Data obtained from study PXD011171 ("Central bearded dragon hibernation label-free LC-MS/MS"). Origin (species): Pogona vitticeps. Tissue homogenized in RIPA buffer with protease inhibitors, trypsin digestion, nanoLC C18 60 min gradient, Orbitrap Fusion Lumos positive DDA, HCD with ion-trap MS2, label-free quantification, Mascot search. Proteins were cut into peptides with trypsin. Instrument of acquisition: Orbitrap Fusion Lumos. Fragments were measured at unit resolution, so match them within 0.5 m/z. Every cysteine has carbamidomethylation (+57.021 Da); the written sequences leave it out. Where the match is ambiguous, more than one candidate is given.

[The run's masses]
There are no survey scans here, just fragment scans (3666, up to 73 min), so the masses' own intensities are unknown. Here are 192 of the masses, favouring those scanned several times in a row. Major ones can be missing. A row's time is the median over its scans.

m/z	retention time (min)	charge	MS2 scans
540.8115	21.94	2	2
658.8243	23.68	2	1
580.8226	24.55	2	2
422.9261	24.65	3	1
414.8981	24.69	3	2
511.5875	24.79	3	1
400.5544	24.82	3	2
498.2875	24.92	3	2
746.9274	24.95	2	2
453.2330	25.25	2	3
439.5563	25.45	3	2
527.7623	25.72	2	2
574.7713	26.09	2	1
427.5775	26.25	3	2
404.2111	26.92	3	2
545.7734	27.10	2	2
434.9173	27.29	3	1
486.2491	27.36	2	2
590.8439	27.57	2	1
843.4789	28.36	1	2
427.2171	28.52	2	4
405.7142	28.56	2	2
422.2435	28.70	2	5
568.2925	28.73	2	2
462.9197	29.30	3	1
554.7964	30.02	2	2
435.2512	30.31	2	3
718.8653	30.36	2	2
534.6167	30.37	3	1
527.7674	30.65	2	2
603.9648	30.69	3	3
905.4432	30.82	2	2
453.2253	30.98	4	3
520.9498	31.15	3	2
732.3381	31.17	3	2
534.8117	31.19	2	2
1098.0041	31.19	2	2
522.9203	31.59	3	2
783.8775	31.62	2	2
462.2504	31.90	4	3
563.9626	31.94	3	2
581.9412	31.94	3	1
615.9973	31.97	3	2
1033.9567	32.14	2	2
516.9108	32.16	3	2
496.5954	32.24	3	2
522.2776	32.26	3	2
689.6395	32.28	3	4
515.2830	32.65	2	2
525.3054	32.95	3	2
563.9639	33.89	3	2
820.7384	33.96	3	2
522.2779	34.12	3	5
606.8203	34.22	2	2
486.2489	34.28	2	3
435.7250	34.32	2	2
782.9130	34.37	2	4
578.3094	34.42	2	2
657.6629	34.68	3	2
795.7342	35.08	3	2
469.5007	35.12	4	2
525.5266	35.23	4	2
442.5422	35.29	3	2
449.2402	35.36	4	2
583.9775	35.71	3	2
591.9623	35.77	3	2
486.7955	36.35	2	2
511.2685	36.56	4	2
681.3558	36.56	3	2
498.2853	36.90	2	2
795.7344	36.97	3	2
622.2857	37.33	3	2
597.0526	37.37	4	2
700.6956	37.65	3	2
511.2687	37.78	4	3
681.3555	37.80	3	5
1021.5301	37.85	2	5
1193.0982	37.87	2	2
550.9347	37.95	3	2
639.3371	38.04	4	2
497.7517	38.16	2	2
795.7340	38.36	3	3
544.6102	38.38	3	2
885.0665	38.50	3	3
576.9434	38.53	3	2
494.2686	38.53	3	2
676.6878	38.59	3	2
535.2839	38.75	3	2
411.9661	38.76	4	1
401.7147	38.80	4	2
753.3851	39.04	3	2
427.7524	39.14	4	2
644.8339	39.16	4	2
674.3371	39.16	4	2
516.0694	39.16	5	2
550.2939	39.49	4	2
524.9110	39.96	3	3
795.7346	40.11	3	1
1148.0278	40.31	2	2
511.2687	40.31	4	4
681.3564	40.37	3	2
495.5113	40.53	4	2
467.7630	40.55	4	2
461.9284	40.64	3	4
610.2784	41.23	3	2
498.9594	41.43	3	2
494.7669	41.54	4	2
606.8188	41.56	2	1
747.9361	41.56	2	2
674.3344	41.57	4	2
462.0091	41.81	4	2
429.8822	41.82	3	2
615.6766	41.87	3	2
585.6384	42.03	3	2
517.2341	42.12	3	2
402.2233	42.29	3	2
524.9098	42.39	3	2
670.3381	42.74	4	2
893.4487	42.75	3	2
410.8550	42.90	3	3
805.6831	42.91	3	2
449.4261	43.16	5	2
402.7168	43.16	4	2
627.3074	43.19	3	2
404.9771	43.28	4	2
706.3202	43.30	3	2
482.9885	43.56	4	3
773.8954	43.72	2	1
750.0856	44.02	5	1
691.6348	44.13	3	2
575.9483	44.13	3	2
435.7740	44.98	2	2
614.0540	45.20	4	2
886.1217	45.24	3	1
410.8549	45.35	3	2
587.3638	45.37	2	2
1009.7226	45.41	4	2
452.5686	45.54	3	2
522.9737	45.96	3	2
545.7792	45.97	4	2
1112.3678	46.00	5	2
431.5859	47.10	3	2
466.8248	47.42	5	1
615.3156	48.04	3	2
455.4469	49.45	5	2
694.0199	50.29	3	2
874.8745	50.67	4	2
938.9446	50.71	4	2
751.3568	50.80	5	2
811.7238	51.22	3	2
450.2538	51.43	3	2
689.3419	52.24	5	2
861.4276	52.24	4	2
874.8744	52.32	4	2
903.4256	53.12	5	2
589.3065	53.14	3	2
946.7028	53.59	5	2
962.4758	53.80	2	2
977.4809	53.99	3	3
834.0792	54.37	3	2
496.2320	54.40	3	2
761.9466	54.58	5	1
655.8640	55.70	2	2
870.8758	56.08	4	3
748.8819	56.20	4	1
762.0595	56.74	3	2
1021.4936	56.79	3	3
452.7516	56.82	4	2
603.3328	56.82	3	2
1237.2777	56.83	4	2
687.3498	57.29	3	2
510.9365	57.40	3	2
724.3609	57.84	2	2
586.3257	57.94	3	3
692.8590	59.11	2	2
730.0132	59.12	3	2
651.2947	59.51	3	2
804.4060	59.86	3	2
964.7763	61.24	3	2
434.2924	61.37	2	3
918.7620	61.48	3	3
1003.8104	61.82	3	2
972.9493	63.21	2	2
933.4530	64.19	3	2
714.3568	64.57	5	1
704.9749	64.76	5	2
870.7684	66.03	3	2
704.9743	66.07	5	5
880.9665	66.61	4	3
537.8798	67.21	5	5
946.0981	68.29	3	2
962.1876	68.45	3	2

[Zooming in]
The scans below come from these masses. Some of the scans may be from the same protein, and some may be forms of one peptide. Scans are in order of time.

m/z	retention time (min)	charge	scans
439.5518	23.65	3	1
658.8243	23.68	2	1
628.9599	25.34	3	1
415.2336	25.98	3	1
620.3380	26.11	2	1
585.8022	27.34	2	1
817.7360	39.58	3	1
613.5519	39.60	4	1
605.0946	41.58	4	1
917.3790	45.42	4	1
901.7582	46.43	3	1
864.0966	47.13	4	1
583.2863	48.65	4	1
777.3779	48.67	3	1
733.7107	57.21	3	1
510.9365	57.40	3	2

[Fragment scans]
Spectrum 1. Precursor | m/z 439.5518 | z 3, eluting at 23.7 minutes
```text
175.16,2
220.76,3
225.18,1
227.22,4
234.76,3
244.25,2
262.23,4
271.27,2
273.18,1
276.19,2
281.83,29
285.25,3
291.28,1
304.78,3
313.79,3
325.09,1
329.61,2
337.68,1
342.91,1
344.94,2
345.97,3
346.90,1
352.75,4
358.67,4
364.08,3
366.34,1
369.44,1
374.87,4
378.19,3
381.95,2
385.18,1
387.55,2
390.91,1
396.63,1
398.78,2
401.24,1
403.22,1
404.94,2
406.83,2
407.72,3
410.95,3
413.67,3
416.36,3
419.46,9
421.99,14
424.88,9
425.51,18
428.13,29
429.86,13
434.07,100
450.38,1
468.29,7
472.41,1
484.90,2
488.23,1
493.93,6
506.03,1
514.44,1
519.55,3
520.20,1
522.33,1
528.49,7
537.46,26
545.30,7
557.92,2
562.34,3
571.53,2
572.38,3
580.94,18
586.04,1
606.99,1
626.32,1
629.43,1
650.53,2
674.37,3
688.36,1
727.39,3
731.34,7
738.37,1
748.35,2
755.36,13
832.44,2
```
What each peak is:
  262.23 y2
  562.34 y5
  281.83 y5++
  374.87 y7++
  425.51 y8++
  493.93 y9++
  537.46 y10++
  468.29 b4
  313.79 b6++
  755.36 b7
  378.19 b7++
  406.83 b8++
  545.30 y5-NH3
  227.22 b2-NH3
Putative peptide: SRSHTGEGSRSR
Est. probability: 0.99
Source protein: Protein NDRG1 isoform X1 (NDRG1, A0ABM5GCS0)

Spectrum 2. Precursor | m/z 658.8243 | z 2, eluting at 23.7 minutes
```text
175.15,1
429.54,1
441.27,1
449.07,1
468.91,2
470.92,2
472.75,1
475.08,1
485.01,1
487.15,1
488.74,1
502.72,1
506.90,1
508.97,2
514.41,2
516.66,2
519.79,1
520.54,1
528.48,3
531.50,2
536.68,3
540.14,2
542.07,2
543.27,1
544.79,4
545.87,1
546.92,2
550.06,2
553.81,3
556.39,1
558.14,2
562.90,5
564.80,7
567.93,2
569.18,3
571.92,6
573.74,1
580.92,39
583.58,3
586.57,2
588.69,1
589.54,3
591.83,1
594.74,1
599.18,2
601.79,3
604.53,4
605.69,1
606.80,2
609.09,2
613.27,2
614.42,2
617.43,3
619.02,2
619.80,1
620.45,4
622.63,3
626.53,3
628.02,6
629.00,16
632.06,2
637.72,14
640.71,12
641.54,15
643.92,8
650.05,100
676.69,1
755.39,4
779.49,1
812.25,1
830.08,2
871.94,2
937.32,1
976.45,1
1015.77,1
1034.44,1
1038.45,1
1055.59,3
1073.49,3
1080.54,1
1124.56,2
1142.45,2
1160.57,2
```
What each peak is:
  1073.49 y10
  569.18 b5
  626.53 b6
  755.39 b7
  1142.45 b11
  650.05 parent-H2O++
Putative peptide: SRSHTGEGSRSR
Est. probability: 0.90
Source protein: Protein NDRG1 isoform X1 (NDRG1, A0ABM5GCS0)

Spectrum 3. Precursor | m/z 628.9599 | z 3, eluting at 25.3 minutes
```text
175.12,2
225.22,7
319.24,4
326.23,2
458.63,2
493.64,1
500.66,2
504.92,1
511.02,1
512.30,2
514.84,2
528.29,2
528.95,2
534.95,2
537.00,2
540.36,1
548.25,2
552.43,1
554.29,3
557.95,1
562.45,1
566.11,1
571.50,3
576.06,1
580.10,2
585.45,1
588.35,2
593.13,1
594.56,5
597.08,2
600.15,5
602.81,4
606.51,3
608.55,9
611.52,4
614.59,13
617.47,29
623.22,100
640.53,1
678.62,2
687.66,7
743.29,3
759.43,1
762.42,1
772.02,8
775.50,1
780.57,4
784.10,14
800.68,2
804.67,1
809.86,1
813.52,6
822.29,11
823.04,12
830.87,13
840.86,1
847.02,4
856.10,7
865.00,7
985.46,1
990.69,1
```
What each peak is:
  175.12 y1
  319.24 y3
  687.66 y13++
  780.57 y15++
  830.87 y16++
  225.22 b2
  326.23 b3
  512.30 b5
  784.10 b15++
  856.10 b17++
  813.52 y8-NH3
  678.62 y13-H2O++
  822.29 y16-H2O++
  847.02 b17-H2O++
  623.22 parent-H2O+++
Putative peptide: SHTGEGSRSRSHTGEGSR
Est. probability: 0.99
Source protein: Protein NDRG1 isoform X1 (NDRG1, A0ABM5GCS0)

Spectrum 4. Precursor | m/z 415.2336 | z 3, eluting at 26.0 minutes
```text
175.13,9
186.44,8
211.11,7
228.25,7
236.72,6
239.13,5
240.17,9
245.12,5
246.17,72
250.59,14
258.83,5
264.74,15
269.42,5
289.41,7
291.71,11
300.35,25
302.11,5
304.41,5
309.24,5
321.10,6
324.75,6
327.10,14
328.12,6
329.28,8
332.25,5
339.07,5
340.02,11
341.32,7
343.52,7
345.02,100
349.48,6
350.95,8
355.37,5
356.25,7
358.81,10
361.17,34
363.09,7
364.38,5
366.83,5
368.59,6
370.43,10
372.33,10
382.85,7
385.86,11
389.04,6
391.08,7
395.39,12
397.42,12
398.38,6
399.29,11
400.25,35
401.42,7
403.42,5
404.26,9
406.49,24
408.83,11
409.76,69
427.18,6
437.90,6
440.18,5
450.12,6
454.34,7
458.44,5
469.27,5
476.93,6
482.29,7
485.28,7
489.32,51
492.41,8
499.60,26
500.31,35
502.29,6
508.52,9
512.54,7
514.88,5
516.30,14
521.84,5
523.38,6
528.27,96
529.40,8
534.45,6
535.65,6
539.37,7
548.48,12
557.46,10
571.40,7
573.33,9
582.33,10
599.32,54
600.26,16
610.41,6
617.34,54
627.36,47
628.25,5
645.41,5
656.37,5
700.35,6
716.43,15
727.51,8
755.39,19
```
What each peak is:
  175.13 y1
  246.17 y2
  361.17 y3
  489.32 y4
  617.34 y5
  716.43 y6
  358.81 y6++
  329.28 b3
  400.25 b4
  528.27 b5
  264.74 b5++
  627.36 b6
  755.39 b7
  401.42 b4 M+1
  529.40 b5 M+1
  628.25 b6 M+1
Putative peptide: ARTAQVQKDAR
Est. probability: 0.99
Source protein: Flotillin (FLOT1, A0ABM5FIH9)

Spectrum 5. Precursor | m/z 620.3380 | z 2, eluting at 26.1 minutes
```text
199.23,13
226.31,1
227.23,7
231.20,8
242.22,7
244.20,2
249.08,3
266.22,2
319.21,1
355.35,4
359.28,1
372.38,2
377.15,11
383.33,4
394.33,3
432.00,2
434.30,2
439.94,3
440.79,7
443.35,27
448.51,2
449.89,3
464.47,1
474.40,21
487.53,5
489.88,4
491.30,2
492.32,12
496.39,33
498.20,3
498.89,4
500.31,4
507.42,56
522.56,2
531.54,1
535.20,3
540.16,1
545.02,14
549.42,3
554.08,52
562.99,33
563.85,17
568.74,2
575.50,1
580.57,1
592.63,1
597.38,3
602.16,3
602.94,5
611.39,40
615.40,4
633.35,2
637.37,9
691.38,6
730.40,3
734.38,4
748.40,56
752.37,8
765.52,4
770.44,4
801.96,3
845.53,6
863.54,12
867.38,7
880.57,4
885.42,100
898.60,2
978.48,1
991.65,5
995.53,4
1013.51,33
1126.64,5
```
What each peak is: none made
Putative peptide: unidentified

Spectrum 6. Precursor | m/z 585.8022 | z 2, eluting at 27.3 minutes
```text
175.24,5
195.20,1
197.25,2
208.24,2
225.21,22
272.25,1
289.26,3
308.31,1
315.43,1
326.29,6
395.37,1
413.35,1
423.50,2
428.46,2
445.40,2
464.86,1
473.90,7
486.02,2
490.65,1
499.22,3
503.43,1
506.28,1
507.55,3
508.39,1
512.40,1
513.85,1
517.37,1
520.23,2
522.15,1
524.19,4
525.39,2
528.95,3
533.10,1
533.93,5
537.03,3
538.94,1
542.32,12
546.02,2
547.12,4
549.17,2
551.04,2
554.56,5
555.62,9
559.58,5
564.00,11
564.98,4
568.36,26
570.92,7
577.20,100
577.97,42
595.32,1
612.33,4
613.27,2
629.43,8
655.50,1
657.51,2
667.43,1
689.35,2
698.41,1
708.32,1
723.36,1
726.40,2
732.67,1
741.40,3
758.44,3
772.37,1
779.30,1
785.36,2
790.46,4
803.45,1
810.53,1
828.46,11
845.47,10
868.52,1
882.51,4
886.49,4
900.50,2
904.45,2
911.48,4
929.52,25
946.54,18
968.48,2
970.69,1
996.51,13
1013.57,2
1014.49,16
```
What each peak is:
  175.24 y1
  289.26 y2
  629.43 y5
  758.44 y6
  845.47 y7
  946.54 y8
  473.90 y8++
  225.21 b2
  326.29 b3
  542.32 b5
  726.40 b7
  882.51 b8
  996.51 b9
  612.33 y5-NH3
  741.40 y6-NH3
  828.46 y7-NH3
  929.52 y8-NH3
  524.19 b5-H2O
  197.25 a2
  577.20 parent-H2O++
  525.39 b5-H2O M+1
Putative peptide: SHTSEAIRNR
Est. probability: 0.99
Source protein: Protein NDRG1 isoform X1 (NDRG1, A0ABM5GCS0)

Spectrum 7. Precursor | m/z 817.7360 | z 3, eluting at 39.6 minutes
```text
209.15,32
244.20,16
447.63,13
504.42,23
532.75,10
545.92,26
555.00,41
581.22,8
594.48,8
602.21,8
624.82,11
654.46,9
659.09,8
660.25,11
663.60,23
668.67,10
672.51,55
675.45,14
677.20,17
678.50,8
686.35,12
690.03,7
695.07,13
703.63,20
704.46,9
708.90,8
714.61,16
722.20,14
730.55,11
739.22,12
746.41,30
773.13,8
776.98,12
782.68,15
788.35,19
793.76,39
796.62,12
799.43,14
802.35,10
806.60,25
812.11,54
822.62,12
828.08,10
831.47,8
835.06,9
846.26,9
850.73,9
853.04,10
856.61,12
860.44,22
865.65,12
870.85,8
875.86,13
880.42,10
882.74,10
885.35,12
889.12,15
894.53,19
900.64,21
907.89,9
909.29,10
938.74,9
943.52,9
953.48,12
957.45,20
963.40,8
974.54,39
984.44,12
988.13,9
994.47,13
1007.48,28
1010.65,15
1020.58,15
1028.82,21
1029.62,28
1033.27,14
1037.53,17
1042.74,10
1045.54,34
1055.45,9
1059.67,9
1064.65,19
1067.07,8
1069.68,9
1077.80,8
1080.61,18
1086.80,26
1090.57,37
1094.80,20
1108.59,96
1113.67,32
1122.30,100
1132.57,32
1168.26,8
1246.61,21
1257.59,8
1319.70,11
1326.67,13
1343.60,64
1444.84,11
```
What each peak is:
  244.20 y2
  675.45 y6
  746.41 y7
  860.44 y8
  974.54 y9
  1045.54 y10
  1132.57 y11
  1246.61 y12
  1343.60 y13
  672.51 y13++
  1444.84 y14
  900.64 y17++
  1086.80 y20++
  1122.30 y21++
  209.15 b2
  894.53 b8
  1007.48 b9
  504.42 b9++
  1108.59 b10
  555.00 b10++
  1319.70 b12
  796.62 b15++
  889.12 b17++
  953.48 b18++
  957.45 y9-NH3
  1326.67 y13-NH3
  1090.57 b10-H2O
  594.48 b11-H2O++
  695.07 b13-H2O++
  730.55 b14-H2O++
  1080.61 a10
  812.11 parent-H2O+++
Putative peptide: AHADTRIELTPNSANNAEQSSPK
Est. probability: 0.99
Source protein: Protein NDRG1 isoform X1 (NDRG1, A0ABM5GCS0)

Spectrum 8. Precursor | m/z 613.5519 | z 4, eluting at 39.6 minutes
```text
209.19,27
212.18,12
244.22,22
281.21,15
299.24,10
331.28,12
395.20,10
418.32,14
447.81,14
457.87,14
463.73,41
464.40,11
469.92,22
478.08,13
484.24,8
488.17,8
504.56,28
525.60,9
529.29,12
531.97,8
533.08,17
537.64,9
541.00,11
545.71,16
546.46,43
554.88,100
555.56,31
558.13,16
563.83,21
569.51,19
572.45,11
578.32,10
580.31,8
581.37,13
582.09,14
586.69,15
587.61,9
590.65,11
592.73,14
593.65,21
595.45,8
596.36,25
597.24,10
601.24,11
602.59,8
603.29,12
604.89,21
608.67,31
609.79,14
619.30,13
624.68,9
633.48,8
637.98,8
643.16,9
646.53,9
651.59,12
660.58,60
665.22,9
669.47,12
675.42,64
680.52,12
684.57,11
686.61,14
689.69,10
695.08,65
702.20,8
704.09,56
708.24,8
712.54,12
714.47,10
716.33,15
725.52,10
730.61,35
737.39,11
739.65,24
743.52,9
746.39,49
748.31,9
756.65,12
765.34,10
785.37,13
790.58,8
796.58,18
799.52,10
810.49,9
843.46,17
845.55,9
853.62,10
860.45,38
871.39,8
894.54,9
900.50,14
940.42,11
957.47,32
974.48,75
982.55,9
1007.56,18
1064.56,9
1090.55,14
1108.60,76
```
Same neutral mass as scan 7, in a different charge state and at about the same time. Shared peaks include that scan's b10++, b15++, y2, y6, y7, y8, y9 and y17++.
What each peak is:
  244.22 y2
  331.28 y3
  418.32 y4
  546.46 y5
  675.42 y6
  746.39 y7
  860.45 y8
  974.48 y9
  900.50 y17++
  209.19 b2
  395.20 b4
  894.54 b8
  447.81 b8++
  1007.56 b9
  504.56 b9++
  1108.60 b10
  554.88 b10++
  603.29 b11++
  660.58 b12++
  704.09 b13++
  739.65 b14++
  796.58 b15++
  853.62 b16++
  529.29 y5-NH3
  843.46 y8-NH3
  957.47 y9-NH3
  695.08 b13-H2O++
  730.61 b14-H2O++
Putative peptide: AHADTRIELTPNSANNAEQSSPK
Est. probability: 0.99
Source protein: Protein NDRG1 isoform X1 (NDRG1, A0ABM5GCS0)

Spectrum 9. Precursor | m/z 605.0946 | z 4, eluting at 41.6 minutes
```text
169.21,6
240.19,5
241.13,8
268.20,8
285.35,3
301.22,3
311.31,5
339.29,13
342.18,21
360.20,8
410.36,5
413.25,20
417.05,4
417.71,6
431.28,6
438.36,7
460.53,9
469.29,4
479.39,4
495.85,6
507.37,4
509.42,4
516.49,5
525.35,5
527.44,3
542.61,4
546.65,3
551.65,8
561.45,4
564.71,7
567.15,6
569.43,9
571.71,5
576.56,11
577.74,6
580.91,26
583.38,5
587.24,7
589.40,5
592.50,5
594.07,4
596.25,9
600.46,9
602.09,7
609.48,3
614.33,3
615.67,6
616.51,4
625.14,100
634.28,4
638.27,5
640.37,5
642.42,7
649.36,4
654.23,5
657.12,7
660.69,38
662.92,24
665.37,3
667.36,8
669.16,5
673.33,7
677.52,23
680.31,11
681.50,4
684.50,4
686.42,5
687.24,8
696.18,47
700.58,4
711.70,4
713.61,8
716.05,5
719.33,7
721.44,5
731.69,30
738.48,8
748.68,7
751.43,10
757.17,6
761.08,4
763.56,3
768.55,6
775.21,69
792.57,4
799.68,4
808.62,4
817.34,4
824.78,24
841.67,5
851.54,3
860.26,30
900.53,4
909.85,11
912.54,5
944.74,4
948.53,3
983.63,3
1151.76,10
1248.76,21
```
What each peak is: none made
Putative peptide: unknown

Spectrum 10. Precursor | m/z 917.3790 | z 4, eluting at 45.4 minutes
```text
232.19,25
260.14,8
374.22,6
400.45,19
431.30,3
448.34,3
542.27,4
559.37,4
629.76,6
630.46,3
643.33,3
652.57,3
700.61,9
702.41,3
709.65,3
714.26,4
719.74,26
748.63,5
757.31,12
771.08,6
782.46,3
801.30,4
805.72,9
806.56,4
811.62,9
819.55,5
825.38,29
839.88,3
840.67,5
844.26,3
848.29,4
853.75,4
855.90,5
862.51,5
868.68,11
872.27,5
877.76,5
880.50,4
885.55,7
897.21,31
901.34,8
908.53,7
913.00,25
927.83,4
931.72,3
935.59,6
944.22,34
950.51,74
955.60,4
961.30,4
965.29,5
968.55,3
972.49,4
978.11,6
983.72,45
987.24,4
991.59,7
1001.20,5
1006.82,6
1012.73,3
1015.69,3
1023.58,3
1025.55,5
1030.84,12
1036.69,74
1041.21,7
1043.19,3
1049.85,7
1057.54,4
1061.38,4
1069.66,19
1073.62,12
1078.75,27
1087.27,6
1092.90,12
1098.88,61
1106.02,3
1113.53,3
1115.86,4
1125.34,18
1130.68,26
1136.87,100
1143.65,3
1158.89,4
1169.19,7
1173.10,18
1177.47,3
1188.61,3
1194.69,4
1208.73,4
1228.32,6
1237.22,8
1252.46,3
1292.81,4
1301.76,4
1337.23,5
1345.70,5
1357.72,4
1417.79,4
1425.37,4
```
What each peak is:
  232.19 y2
  400.45 y6++
  1125.34 y9
  944.22 y15++
  700.61 y17+++
  1078.75 y18++
  719.74 y18+++
  757.31 y19+++
  1208.73 y20++
  1237.22 y21++
  825.38 y21+++
  1301.76 y22++
  897.21 y23+++
  950.51 y24+++
  983.72 y25+++
  1098.88 y28+++
  1136.87 y29+++
  260.14 b2
  374.22 b3
  431.30 b4
  559.37 b5
  1069.66 y18-H2O++
  1073.62 y27-H2O+++
  1130.68 y29-H2O+++
  542.27 b5-NH3
  1177.47 b10-NH3
  913.00 parent-H2O++++
Putative peptide: CVNGQCVCSEGFLGPDCGEVRCPNDCHNRGR
Est. probability: 0.99
Source protein: Tenascin isoform X3 (TNC, A0ABM5F5I1)

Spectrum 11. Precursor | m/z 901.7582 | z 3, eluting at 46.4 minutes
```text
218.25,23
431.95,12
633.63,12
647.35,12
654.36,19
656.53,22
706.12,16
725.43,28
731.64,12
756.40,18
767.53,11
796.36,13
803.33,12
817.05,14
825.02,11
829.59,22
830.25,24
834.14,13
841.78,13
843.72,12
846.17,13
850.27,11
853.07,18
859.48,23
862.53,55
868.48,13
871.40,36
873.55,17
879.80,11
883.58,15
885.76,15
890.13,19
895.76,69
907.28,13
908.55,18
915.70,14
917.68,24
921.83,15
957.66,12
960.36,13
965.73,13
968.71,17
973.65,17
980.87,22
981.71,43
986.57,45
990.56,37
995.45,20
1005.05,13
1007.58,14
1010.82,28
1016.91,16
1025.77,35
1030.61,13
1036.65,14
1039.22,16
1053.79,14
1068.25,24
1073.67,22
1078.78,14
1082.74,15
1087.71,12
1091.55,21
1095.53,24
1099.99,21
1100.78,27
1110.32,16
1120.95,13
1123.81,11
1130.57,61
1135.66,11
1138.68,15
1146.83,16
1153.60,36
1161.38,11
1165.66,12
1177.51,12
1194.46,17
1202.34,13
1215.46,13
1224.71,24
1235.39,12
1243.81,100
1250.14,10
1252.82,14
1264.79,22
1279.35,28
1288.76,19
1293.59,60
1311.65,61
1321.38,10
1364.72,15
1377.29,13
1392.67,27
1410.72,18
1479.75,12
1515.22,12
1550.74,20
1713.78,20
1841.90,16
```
What each peak is:
  218.25 y2
  654.36 y6
  725.43 y7
  862.53 y8
  990.56 y9
  1153.60 y10
  1224.71 y11
  1311.65 y12
  656.53 y12++
  1410.72 y13
  706.12 y13++
  859.48 y16++
  1202.34 y22++
  756.40 b7
  871.40 b8
  986.57 b9
  1073.67 b10
  1130.57 b11
  1293.59 b12
  1392.67 b13
  1479.75 b14
  1550.74 b15
  1713.78 b16
  1841.90 b17
  921.83 b17++
  1025.77 b19++
  1243.81 b23++
  1279.35 b24++
  1135.66 y10-H2O
  1095.53 b21-H2O++
  647.35 b12++ or y12-H2O++
  895.76 parent-H2O+++
Putative peptide: SGRENIVDDSGYVSAYKHAGTYDAK
Est. probability: 0.99
Source protein: Tubulin polymerization-promoting protein family member 3 (TPPP3, A0ABM5ETQ8)

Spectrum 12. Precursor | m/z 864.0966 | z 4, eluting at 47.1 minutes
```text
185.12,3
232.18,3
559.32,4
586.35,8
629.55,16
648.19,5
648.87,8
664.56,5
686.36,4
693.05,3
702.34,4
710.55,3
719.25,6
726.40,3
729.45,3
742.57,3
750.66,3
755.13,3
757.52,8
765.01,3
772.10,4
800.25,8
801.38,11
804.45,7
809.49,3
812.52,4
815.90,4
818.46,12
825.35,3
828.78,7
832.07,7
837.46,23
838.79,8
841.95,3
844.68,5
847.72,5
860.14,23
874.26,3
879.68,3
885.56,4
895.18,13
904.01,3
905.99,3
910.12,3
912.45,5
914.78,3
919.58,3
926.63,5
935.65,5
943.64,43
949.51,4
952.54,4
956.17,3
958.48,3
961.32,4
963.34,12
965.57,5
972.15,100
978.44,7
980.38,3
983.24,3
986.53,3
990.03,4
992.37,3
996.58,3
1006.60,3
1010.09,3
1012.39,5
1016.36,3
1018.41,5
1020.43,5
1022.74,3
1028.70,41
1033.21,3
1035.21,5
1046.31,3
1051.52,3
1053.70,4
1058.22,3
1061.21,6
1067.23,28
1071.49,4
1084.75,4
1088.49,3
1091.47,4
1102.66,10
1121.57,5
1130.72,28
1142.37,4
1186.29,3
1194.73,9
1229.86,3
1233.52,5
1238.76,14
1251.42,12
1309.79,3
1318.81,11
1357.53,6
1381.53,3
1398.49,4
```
Relative to scan 10, the neutral mass is about 213.13 Da lighter. The peaks in common include that scan's b5. Shifted by that mass, divided by the ion's charge: that scan's y9 to 912.45 (y7 here), y15++ to 837.46 (y13++ here), y17+++ to 629.55 (y15+++ here), y18++ to 972.15 (y16++ here), y21++ to 1130.72 (y19++ here).
What each peak is:
  586.35 y4
  912.45 y7
  837.46 y13++
  895.18 y14++
  943.64 y15++
  629.55 y15+++
  972.15 y16++
  1028.70 y17++
  1130.72 y19++
  1238.76 y21++
  1318.81 y22++
  559.32 b5
  719.25 b6
  818.46 b7
  978.44 b8
  1251.42 b11
  702.34 b6-NH3
  801.38 b7-NH3
  1233.52 b11-H2O
  232.18 a2
Putative peptide: CVNGQCVCSEGFLGPDCGEVRCPNDCHNR
Est. probability: 0.99
Source protein: Tenascin isoform X3 (TNC, A0ABM5F5I1)

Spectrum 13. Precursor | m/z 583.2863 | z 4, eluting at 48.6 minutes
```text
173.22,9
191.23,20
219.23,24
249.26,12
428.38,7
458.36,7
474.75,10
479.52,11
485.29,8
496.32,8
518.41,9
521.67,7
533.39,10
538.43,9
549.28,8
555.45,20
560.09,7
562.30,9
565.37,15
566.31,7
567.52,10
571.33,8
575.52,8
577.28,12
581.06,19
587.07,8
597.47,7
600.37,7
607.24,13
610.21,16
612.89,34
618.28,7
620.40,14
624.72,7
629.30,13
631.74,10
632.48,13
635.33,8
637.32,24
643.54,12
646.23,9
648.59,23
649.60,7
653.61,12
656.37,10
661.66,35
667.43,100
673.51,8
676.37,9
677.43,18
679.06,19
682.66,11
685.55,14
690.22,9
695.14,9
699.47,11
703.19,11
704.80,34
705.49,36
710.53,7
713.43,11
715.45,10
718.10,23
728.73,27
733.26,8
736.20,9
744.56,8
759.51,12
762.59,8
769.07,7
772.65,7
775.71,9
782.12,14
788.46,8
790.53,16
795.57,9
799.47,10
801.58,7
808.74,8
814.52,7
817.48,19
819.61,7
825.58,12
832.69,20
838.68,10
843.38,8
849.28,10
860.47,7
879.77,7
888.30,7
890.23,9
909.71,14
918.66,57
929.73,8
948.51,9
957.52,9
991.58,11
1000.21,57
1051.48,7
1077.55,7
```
What each peak is:
  518.41 y4
  817.48 y7
  948.51 y8
  1077.55 y9
  682.66 y12++
  718.10 y13++
  782.12 y14++
  832.69 y15++
  890.23 y16++
  918.66 y17++
  612.89 y17+++
  1000.21 y18++
  704.80 y19+++
  219.23 b2
  667.43 b6
  814.52 b15++
  799.47 y7-H2O
  191.23 a2
Putative peptide: FAIYGDTKATGQEMNGKNWAK
Est. probability: 0.99
Source protein: Tubulin polymerization-promoting protein family member 3 (TPPP3, A0ABM5ETQ8)

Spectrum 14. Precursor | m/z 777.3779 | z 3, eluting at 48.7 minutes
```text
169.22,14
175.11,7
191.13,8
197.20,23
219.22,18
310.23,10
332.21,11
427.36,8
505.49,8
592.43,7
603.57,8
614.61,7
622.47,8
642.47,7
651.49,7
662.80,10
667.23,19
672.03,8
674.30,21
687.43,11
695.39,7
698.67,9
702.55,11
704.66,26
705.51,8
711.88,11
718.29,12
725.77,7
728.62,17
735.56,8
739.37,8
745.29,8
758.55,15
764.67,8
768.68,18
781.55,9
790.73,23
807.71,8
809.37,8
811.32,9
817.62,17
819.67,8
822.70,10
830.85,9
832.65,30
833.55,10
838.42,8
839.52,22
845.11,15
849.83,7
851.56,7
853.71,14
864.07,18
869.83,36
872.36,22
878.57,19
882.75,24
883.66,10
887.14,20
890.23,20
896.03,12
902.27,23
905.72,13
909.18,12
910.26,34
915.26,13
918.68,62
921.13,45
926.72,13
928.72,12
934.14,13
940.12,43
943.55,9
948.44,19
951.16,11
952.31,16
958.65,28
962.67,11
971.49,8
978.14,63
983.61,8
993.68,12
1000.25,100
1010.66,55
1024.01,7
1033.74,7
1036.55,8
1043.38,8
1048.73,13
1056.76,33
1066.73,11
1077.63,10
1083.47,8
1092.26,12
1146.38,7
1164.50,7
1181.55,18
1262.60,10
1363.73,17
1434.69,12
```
The same neutral mass as scan 13, in a different charge state and at about the same time. Recurring here: that scan's b2, y8, y9, y13++, y15++, y16++, y17++ and y18++.
What each peak is:
  948.44 y8
  1077.63 y9
  603.57 y10++
  1262.60 y11
  1363.73 y12
  1434.69 y13
  718.29 y13++
  832.65 y15++
  890.23 y16++
  918.68 y17++
  1000.25 y18++
  1056.76 y19++
  219.22 b2
  332.21 b3
  191.13 a2
  667.23 b6 or y18+++
  728.62 y20+++ or b20+++
Putative peptide: FAIYGDTKATGQEMNGKNWAK
Est. probability: 0.99
Source protein: Tubulin polymerization-promoting protein family member 3 (TPPP3, A0ABM5ETQ8)

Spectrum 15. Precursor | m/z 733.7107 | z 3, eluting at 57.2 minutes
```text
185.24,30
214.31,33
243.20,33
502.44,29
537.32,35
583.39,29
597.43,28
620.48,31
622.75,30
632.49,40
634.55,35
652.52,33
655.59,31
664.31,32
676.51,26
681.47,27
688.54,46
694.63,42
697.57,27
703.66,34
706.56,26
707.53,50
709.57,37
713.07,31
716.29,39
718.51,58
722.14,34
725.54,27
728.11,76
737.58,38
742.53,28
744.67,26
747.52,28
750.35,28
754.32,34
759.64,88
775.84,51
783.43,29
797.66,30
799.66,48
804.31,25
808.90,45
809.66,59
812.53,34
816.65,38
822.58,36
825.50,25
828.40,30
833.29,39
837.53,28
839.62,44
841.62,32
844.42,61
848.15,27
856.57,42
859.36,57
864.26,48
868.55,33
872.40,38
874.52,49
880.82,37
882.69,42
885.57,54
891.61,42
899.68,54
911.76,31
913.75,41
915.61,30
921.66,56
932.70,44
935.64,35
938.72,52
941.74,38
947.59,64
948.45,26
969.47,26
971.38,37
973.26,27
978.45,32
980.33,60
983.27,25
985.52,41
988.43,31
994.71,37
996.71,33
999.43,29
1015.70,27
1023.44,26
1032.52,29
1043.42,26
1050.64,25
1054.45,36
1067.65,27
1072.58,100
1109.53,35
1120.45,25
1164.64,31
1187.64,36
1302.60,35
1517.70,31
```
What each peak is:
  502.44 y4
  688.54 y5
  874.52 y6
  1072.58 y8
  1187.64 y9
  1302.60 y10
  716.29 y11++
  1517.70 y12
  759.64 y12++
  808.90 y13++
  583.39 b5
  913.75 b15++
  747.52 b13-H2O++
  214.31 a2
  728.11 parent-H2O+++
Putative peptide: QILEVVSQDDPTWWQAKR
Est. probability: 0.98
Source protein: MAGUK p55 subfamily member 3 (MPP3, A0ABM5GS49)

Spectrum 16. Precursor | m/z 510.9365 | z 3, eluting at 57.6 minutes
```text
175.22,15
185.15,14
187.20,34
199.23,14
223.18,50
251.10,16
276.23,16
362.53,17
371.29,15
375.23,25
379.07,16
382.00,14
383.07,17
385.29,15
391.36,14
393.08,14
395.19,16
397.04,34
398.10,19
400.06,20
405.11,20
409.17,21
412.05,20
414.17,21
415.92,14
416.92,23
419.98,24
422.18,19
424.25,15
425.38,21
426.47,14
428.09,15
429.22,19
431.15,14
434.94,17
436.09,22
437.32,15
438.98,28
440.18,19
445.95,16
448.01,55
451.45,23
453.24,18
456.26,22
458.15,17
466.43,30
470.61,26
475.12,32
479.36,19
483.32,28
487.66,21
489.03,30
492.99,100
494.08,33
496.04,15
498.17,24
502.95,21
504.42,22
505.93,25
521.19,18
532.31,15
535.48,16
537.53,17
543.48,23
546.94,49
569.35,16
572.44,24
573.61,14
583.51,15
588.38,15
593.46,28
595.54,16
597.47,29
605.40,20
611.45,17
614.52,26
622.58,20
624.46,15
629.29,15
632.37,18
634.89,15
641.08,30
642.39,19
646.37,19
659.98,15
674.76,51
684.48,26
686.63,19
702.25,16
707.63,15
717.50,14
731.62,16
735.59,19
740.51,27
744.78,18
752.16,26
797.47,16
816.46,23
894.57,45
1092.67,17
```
What each peak is:
  175.22 y1
  684.48 y5
  797.47 y6
  894.57 y7
  448.01 y7++
  1092.67 y9
  546.94 y9++
  641.08 y11++
  251.10 b2
  424.25 b8++
  605.40 b11++
  223.18 a2
  597.47 y4 or y10++
Putative peptide: SYSTPTPLSKFFR
Est. probability: 0.99
Source protein: Breast carcinoma-amplified sequence 1 isoform X1 (BCAS1, A0ABM5G5J9)

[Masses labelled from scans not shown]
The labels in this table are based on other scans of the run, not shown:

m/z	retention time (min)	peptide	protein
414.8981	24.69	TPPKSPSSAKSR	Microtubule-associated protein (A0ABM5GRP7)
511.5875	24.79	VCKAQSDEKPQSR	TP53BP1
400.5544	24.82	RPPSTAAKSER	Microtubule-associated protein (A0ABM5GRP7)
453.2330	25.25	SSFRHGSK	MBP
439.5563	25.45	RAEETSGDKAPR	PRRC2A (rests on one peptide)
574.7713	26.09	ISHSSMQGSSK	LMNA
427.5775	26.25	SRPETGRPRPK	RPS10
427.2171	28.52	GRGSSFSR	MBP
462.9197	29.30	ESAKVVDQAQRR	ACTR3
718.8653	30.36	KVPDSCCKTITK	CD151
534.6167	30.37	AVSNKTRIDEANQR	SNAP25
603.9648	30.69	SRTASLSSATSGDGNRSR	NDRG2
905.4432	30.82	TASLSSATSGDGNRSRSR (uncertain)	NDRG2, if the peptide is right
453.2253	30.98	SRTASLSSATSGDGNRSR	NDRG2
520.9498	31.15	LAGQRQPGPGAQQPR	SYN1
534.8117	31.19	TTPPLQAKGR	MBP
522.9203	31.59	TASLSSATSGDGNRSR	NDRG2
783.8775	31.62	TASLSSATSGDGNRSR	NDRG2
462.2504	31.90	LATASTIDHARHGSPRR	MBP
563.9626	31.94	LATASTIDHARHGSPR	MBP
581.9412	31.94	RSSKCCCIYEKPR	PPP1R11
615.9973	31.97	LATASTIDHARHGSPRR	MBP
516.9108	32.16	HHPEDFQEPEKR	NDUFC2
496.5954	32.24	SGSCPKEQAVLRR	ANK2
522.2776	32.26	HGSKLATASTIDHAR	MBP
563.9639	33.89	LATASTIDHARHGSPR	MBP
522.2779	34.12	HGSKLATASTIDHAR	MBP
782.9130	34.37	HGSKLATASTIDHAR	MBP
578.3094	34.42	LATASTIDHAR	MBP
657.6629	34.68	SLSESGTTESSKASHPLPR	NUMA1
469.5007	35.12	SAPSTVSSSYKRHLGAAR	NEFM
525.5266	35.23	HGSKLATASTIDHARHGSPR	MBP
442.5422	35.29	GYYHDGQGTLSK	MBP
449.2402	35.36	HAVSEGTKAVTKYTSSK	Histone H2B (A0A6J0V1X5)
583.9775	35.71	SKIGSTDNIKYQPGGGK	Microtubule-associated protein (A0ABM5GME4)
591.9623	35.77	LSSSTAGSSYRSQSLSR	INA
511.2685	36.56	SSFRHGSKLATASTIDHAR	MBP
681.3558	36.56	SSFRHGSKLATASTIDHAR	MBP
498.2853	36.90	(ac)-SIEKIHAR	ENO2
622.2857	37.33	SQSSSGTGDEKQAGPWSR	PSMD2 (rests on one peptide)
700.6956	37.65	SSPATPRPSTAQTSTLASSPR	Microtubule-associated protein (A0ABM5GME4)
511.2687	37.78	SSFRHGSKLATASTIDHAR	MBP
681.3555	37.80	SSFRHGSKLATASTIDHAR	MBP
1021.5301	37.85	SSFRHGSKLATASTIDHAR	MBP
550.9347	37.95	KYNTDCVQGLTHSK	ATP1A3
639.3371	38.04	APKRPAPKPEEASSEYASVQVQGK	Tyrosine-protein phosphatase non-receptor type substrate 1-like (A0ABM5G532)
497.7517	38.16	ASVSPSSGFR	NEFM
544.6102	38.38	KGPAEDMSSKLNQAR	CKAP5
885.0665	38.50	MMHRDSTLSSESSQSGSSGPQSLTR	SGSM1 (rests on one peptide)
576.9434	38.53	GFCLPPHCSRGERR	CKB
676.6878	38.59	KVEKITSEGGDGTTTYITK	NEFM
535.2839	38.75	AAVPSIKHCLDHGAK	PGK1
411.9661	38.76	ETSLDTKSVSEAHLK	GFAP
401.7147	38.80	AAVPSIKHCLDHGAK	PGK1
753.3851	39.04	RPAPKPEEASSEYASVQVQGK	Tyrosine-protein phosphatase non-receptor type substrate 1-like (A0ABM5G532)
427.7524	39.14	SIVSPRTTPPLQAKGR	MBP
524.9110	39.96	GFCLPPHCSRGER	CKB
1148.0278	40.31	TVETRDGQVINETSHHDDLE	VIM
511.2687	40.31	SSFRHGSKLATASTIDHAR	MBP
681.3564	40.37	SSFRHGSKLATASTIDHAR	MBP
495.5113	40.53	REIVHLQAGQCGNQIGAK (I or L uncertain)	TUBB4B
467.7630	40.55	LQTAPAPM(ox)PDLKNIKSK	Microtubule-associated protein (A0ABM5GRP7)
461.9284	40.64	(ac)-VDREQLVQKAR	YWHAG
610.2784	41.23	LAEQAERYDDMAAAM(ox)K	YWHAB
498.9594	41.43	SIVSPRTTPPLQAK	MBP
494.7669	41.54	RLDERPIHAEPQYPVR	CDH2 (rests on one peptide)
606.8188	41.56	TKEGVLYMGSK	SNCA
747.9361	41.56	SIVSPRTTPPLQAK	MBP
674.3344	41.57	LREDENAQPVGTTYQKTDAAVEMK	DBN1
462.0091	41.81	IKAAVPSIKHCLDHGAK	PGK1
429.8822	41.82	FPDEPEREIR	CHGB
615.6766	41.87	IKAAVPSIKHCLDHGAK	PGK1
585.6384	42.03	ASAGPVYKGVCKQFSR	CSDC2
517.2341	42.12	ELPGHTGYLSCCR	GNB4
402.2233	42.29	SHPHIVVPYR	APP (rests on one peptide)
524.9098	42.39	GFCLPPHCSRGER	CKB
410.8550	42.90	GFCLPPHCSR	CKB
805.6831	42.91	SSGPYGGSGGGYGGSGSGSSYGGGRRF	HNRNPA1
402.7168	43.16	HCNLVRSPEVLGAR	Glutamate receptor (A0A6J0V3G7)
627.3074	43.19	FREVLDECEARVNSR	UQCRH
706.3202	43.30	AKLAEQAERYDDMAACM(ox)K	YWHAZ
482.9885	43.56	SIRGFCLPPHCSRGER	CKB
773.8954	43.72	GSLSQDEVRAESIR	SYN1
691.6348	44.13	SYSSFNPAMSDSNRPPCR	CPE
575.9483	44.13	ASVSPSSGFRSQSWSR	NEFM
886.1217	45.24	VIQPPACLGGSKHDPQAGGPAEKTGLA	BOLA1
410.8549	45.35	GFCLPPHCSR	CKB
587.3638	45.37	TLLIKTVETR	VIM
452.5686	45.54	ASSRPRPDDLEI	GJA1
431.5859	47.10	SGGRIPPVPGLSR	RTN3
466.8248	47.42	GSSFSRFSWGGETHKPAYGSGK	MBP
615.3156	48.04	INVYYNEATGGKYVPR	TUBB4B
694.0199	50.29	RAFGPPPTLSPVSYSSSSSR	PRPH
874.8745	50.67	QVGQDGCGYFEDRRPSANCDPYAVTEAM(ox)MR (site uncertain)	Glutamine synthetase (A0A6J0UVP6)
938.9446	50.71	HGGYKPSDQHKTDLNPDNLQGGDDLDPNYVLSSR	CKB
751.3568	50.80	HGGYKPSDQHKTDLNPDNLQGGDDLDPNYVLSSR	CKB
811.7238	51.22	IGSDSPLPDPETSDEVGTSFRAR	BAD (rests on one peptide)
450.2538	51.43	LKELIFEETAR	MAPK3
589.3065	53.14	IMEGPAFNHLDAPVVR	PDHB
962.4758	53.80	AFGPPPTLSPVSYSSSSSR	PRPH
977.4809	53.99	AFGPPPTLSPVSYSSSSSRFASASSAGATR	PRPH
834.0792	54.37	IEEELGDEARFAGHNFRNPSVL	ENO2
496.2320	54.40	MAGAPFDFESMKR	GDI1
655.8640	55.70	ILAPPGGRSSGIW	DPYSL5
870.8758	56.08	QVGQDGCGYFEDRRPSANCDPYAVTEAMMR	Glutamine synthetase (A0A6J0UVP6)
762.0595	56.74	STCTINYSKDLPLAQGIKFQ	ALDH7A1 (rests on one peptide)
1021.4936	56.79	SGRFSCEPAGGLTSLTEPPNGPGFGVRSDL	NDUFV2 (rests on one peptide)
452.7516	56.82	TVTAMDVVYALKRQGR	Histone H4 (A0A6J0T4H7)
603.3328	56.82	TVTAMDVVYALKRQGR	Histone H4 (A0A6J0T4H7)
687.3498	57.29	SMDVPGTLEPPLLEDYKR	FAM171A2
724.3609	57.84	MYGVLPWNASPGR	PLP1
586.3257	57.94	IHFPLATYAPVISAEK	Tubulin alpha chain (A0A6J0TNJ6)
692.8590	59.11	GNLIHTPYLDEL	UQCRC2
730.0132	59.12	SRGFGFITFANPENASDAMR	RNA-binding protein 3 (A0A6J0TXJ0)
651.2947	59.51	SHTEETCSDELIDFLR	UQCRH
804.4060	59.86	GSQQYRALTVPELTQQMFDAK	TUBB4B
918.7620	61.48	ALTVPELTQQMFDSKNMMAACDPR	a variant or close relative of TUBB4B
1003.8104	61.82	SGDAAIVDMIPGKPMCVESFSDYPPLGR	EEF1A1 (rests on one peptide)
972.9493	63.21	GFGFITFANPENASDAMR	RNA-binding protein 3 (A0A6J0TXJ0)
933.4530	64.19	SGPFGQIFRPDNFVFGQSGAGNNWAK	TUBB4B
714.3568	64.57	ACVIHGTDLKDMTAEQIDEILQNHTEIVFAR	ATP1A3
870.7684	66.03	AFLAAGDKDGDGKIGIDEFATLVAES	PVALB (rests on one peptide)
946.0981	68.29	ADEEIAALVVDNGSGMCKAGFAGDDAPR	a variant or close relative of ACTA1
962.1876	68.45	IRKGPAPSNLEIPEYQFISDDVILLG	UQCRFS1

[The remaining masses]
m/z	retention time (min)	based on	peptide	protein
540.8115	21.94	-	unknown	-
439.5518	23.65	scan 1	SRSHTGEGSRSR	NDRG1
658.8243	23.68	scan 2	SRSHTGEGSRSR	NDRG1
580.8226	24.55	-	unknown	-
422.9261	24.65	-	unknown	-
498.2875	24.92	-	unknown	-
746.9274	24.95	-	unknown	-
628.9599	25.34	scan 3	SHTGEGSRSRSHTGEGSR	NDRG1
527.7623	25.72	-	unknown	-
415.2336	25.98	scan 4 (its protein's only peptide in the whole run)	ARTAQVQKDAR	FLOT1 (rests on one peptide)
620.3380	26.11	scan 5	unknown	-
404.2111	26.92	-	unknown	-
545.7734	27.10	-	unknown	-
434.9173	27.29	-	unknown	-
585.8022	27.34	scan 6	SHTSEAIRNR	NDRG1
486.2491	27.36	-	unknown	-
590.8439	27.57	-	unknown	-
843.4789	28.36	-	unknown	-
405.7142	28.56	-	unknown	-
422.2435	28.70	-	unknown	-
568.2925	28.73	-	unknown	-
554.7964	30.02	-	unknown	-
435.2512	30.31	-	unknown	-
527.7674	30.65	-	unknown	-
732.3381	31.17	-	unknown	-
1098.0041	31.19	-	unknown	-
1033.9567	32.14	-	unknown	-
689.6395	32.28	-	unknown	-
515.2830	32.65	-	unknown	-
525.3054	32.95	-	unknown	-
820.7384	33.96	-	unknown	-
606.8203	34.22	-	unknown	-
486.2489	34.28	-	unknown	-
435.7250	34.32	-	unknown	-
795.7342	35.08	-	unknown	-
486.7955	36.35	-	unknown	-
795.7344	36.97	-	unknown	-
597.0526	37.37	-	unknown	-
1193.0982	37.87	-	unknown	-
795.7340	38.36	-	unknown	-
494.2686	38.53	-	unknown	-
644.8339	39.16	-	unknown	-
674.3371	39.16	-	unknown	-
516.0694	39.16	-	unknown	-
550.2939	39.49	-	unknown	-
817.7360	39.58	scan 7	AHADTRIELTPNSANNAEQSSPK	NDRG1
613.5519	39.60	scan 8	AHADTRIELTPNSANNAEQSSPK	NDRG1
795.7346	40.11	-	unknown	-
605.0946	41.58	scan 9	unknown	-
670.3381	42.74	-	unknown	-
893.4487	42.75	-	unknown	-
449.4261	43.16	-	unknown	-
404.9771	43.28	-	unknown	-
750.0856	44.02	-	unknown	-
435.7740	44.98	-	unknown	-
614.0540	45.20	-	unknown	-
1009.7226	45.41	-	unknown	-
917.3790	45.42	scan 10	CVNGQCVCSEGFLGPDCGEVRCPNDCHNRGR	TNC
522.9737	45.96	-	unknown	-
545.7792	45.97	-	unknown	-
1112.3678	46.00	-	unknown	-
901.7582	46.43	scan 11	SGRENIVDDSGYVSAYKHAGTYDAK	TPPP3
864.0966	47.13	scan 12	CVNGQCVCSEGFLGPDCGEVRCPNDCHNR	TNC
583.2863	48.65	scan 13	FAIYGDTKATGQEMNGKNWAK	TPPP3
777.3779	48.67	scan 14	FAIYGDTKATGQEMNGKNWAK	TPPP3
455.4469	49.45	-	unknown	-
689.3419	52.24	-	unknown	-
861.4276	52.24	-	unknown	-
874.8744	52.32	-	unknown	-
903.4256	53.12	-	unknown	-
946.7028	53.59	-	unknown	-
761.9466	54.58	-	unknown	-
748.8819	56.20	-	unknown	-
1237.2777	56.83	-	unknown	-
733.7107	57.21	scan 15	QILEVVSQDDPTWWQAKR	MPP3
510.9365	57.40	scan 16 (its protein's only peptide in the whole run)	SYSTPTPLSKFFR	BCAS1 (rests on one peptide)
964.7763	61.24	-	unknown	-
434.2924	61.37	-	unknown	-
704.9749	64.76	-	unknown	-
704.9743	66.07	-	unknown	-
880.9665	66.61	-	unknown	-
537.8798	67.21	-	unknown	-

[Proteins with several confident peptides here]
- Scans 1, 2, 3, 6, 7 and 8: 4 peptides of Protein NDRG1 isoform X1 (NDRG1, A0ABM5GCS0). These scans cover residues 355-374 and 377-409 of its 415 residues.
- Scans 10 and 12: 2 peptides of Tenascin isoform X3 (TNC, A0ABM5F5I1). These scans cover residues 388-418 of its 2174 residues.
- Scans 11, 13 and 14: 2 peptides of Tubulin polymerization-promoting protein family member 3 (TPPP3, A0ABM5ETQ8). These scans cover residues 17-37 and 163-187 of its 190 residues.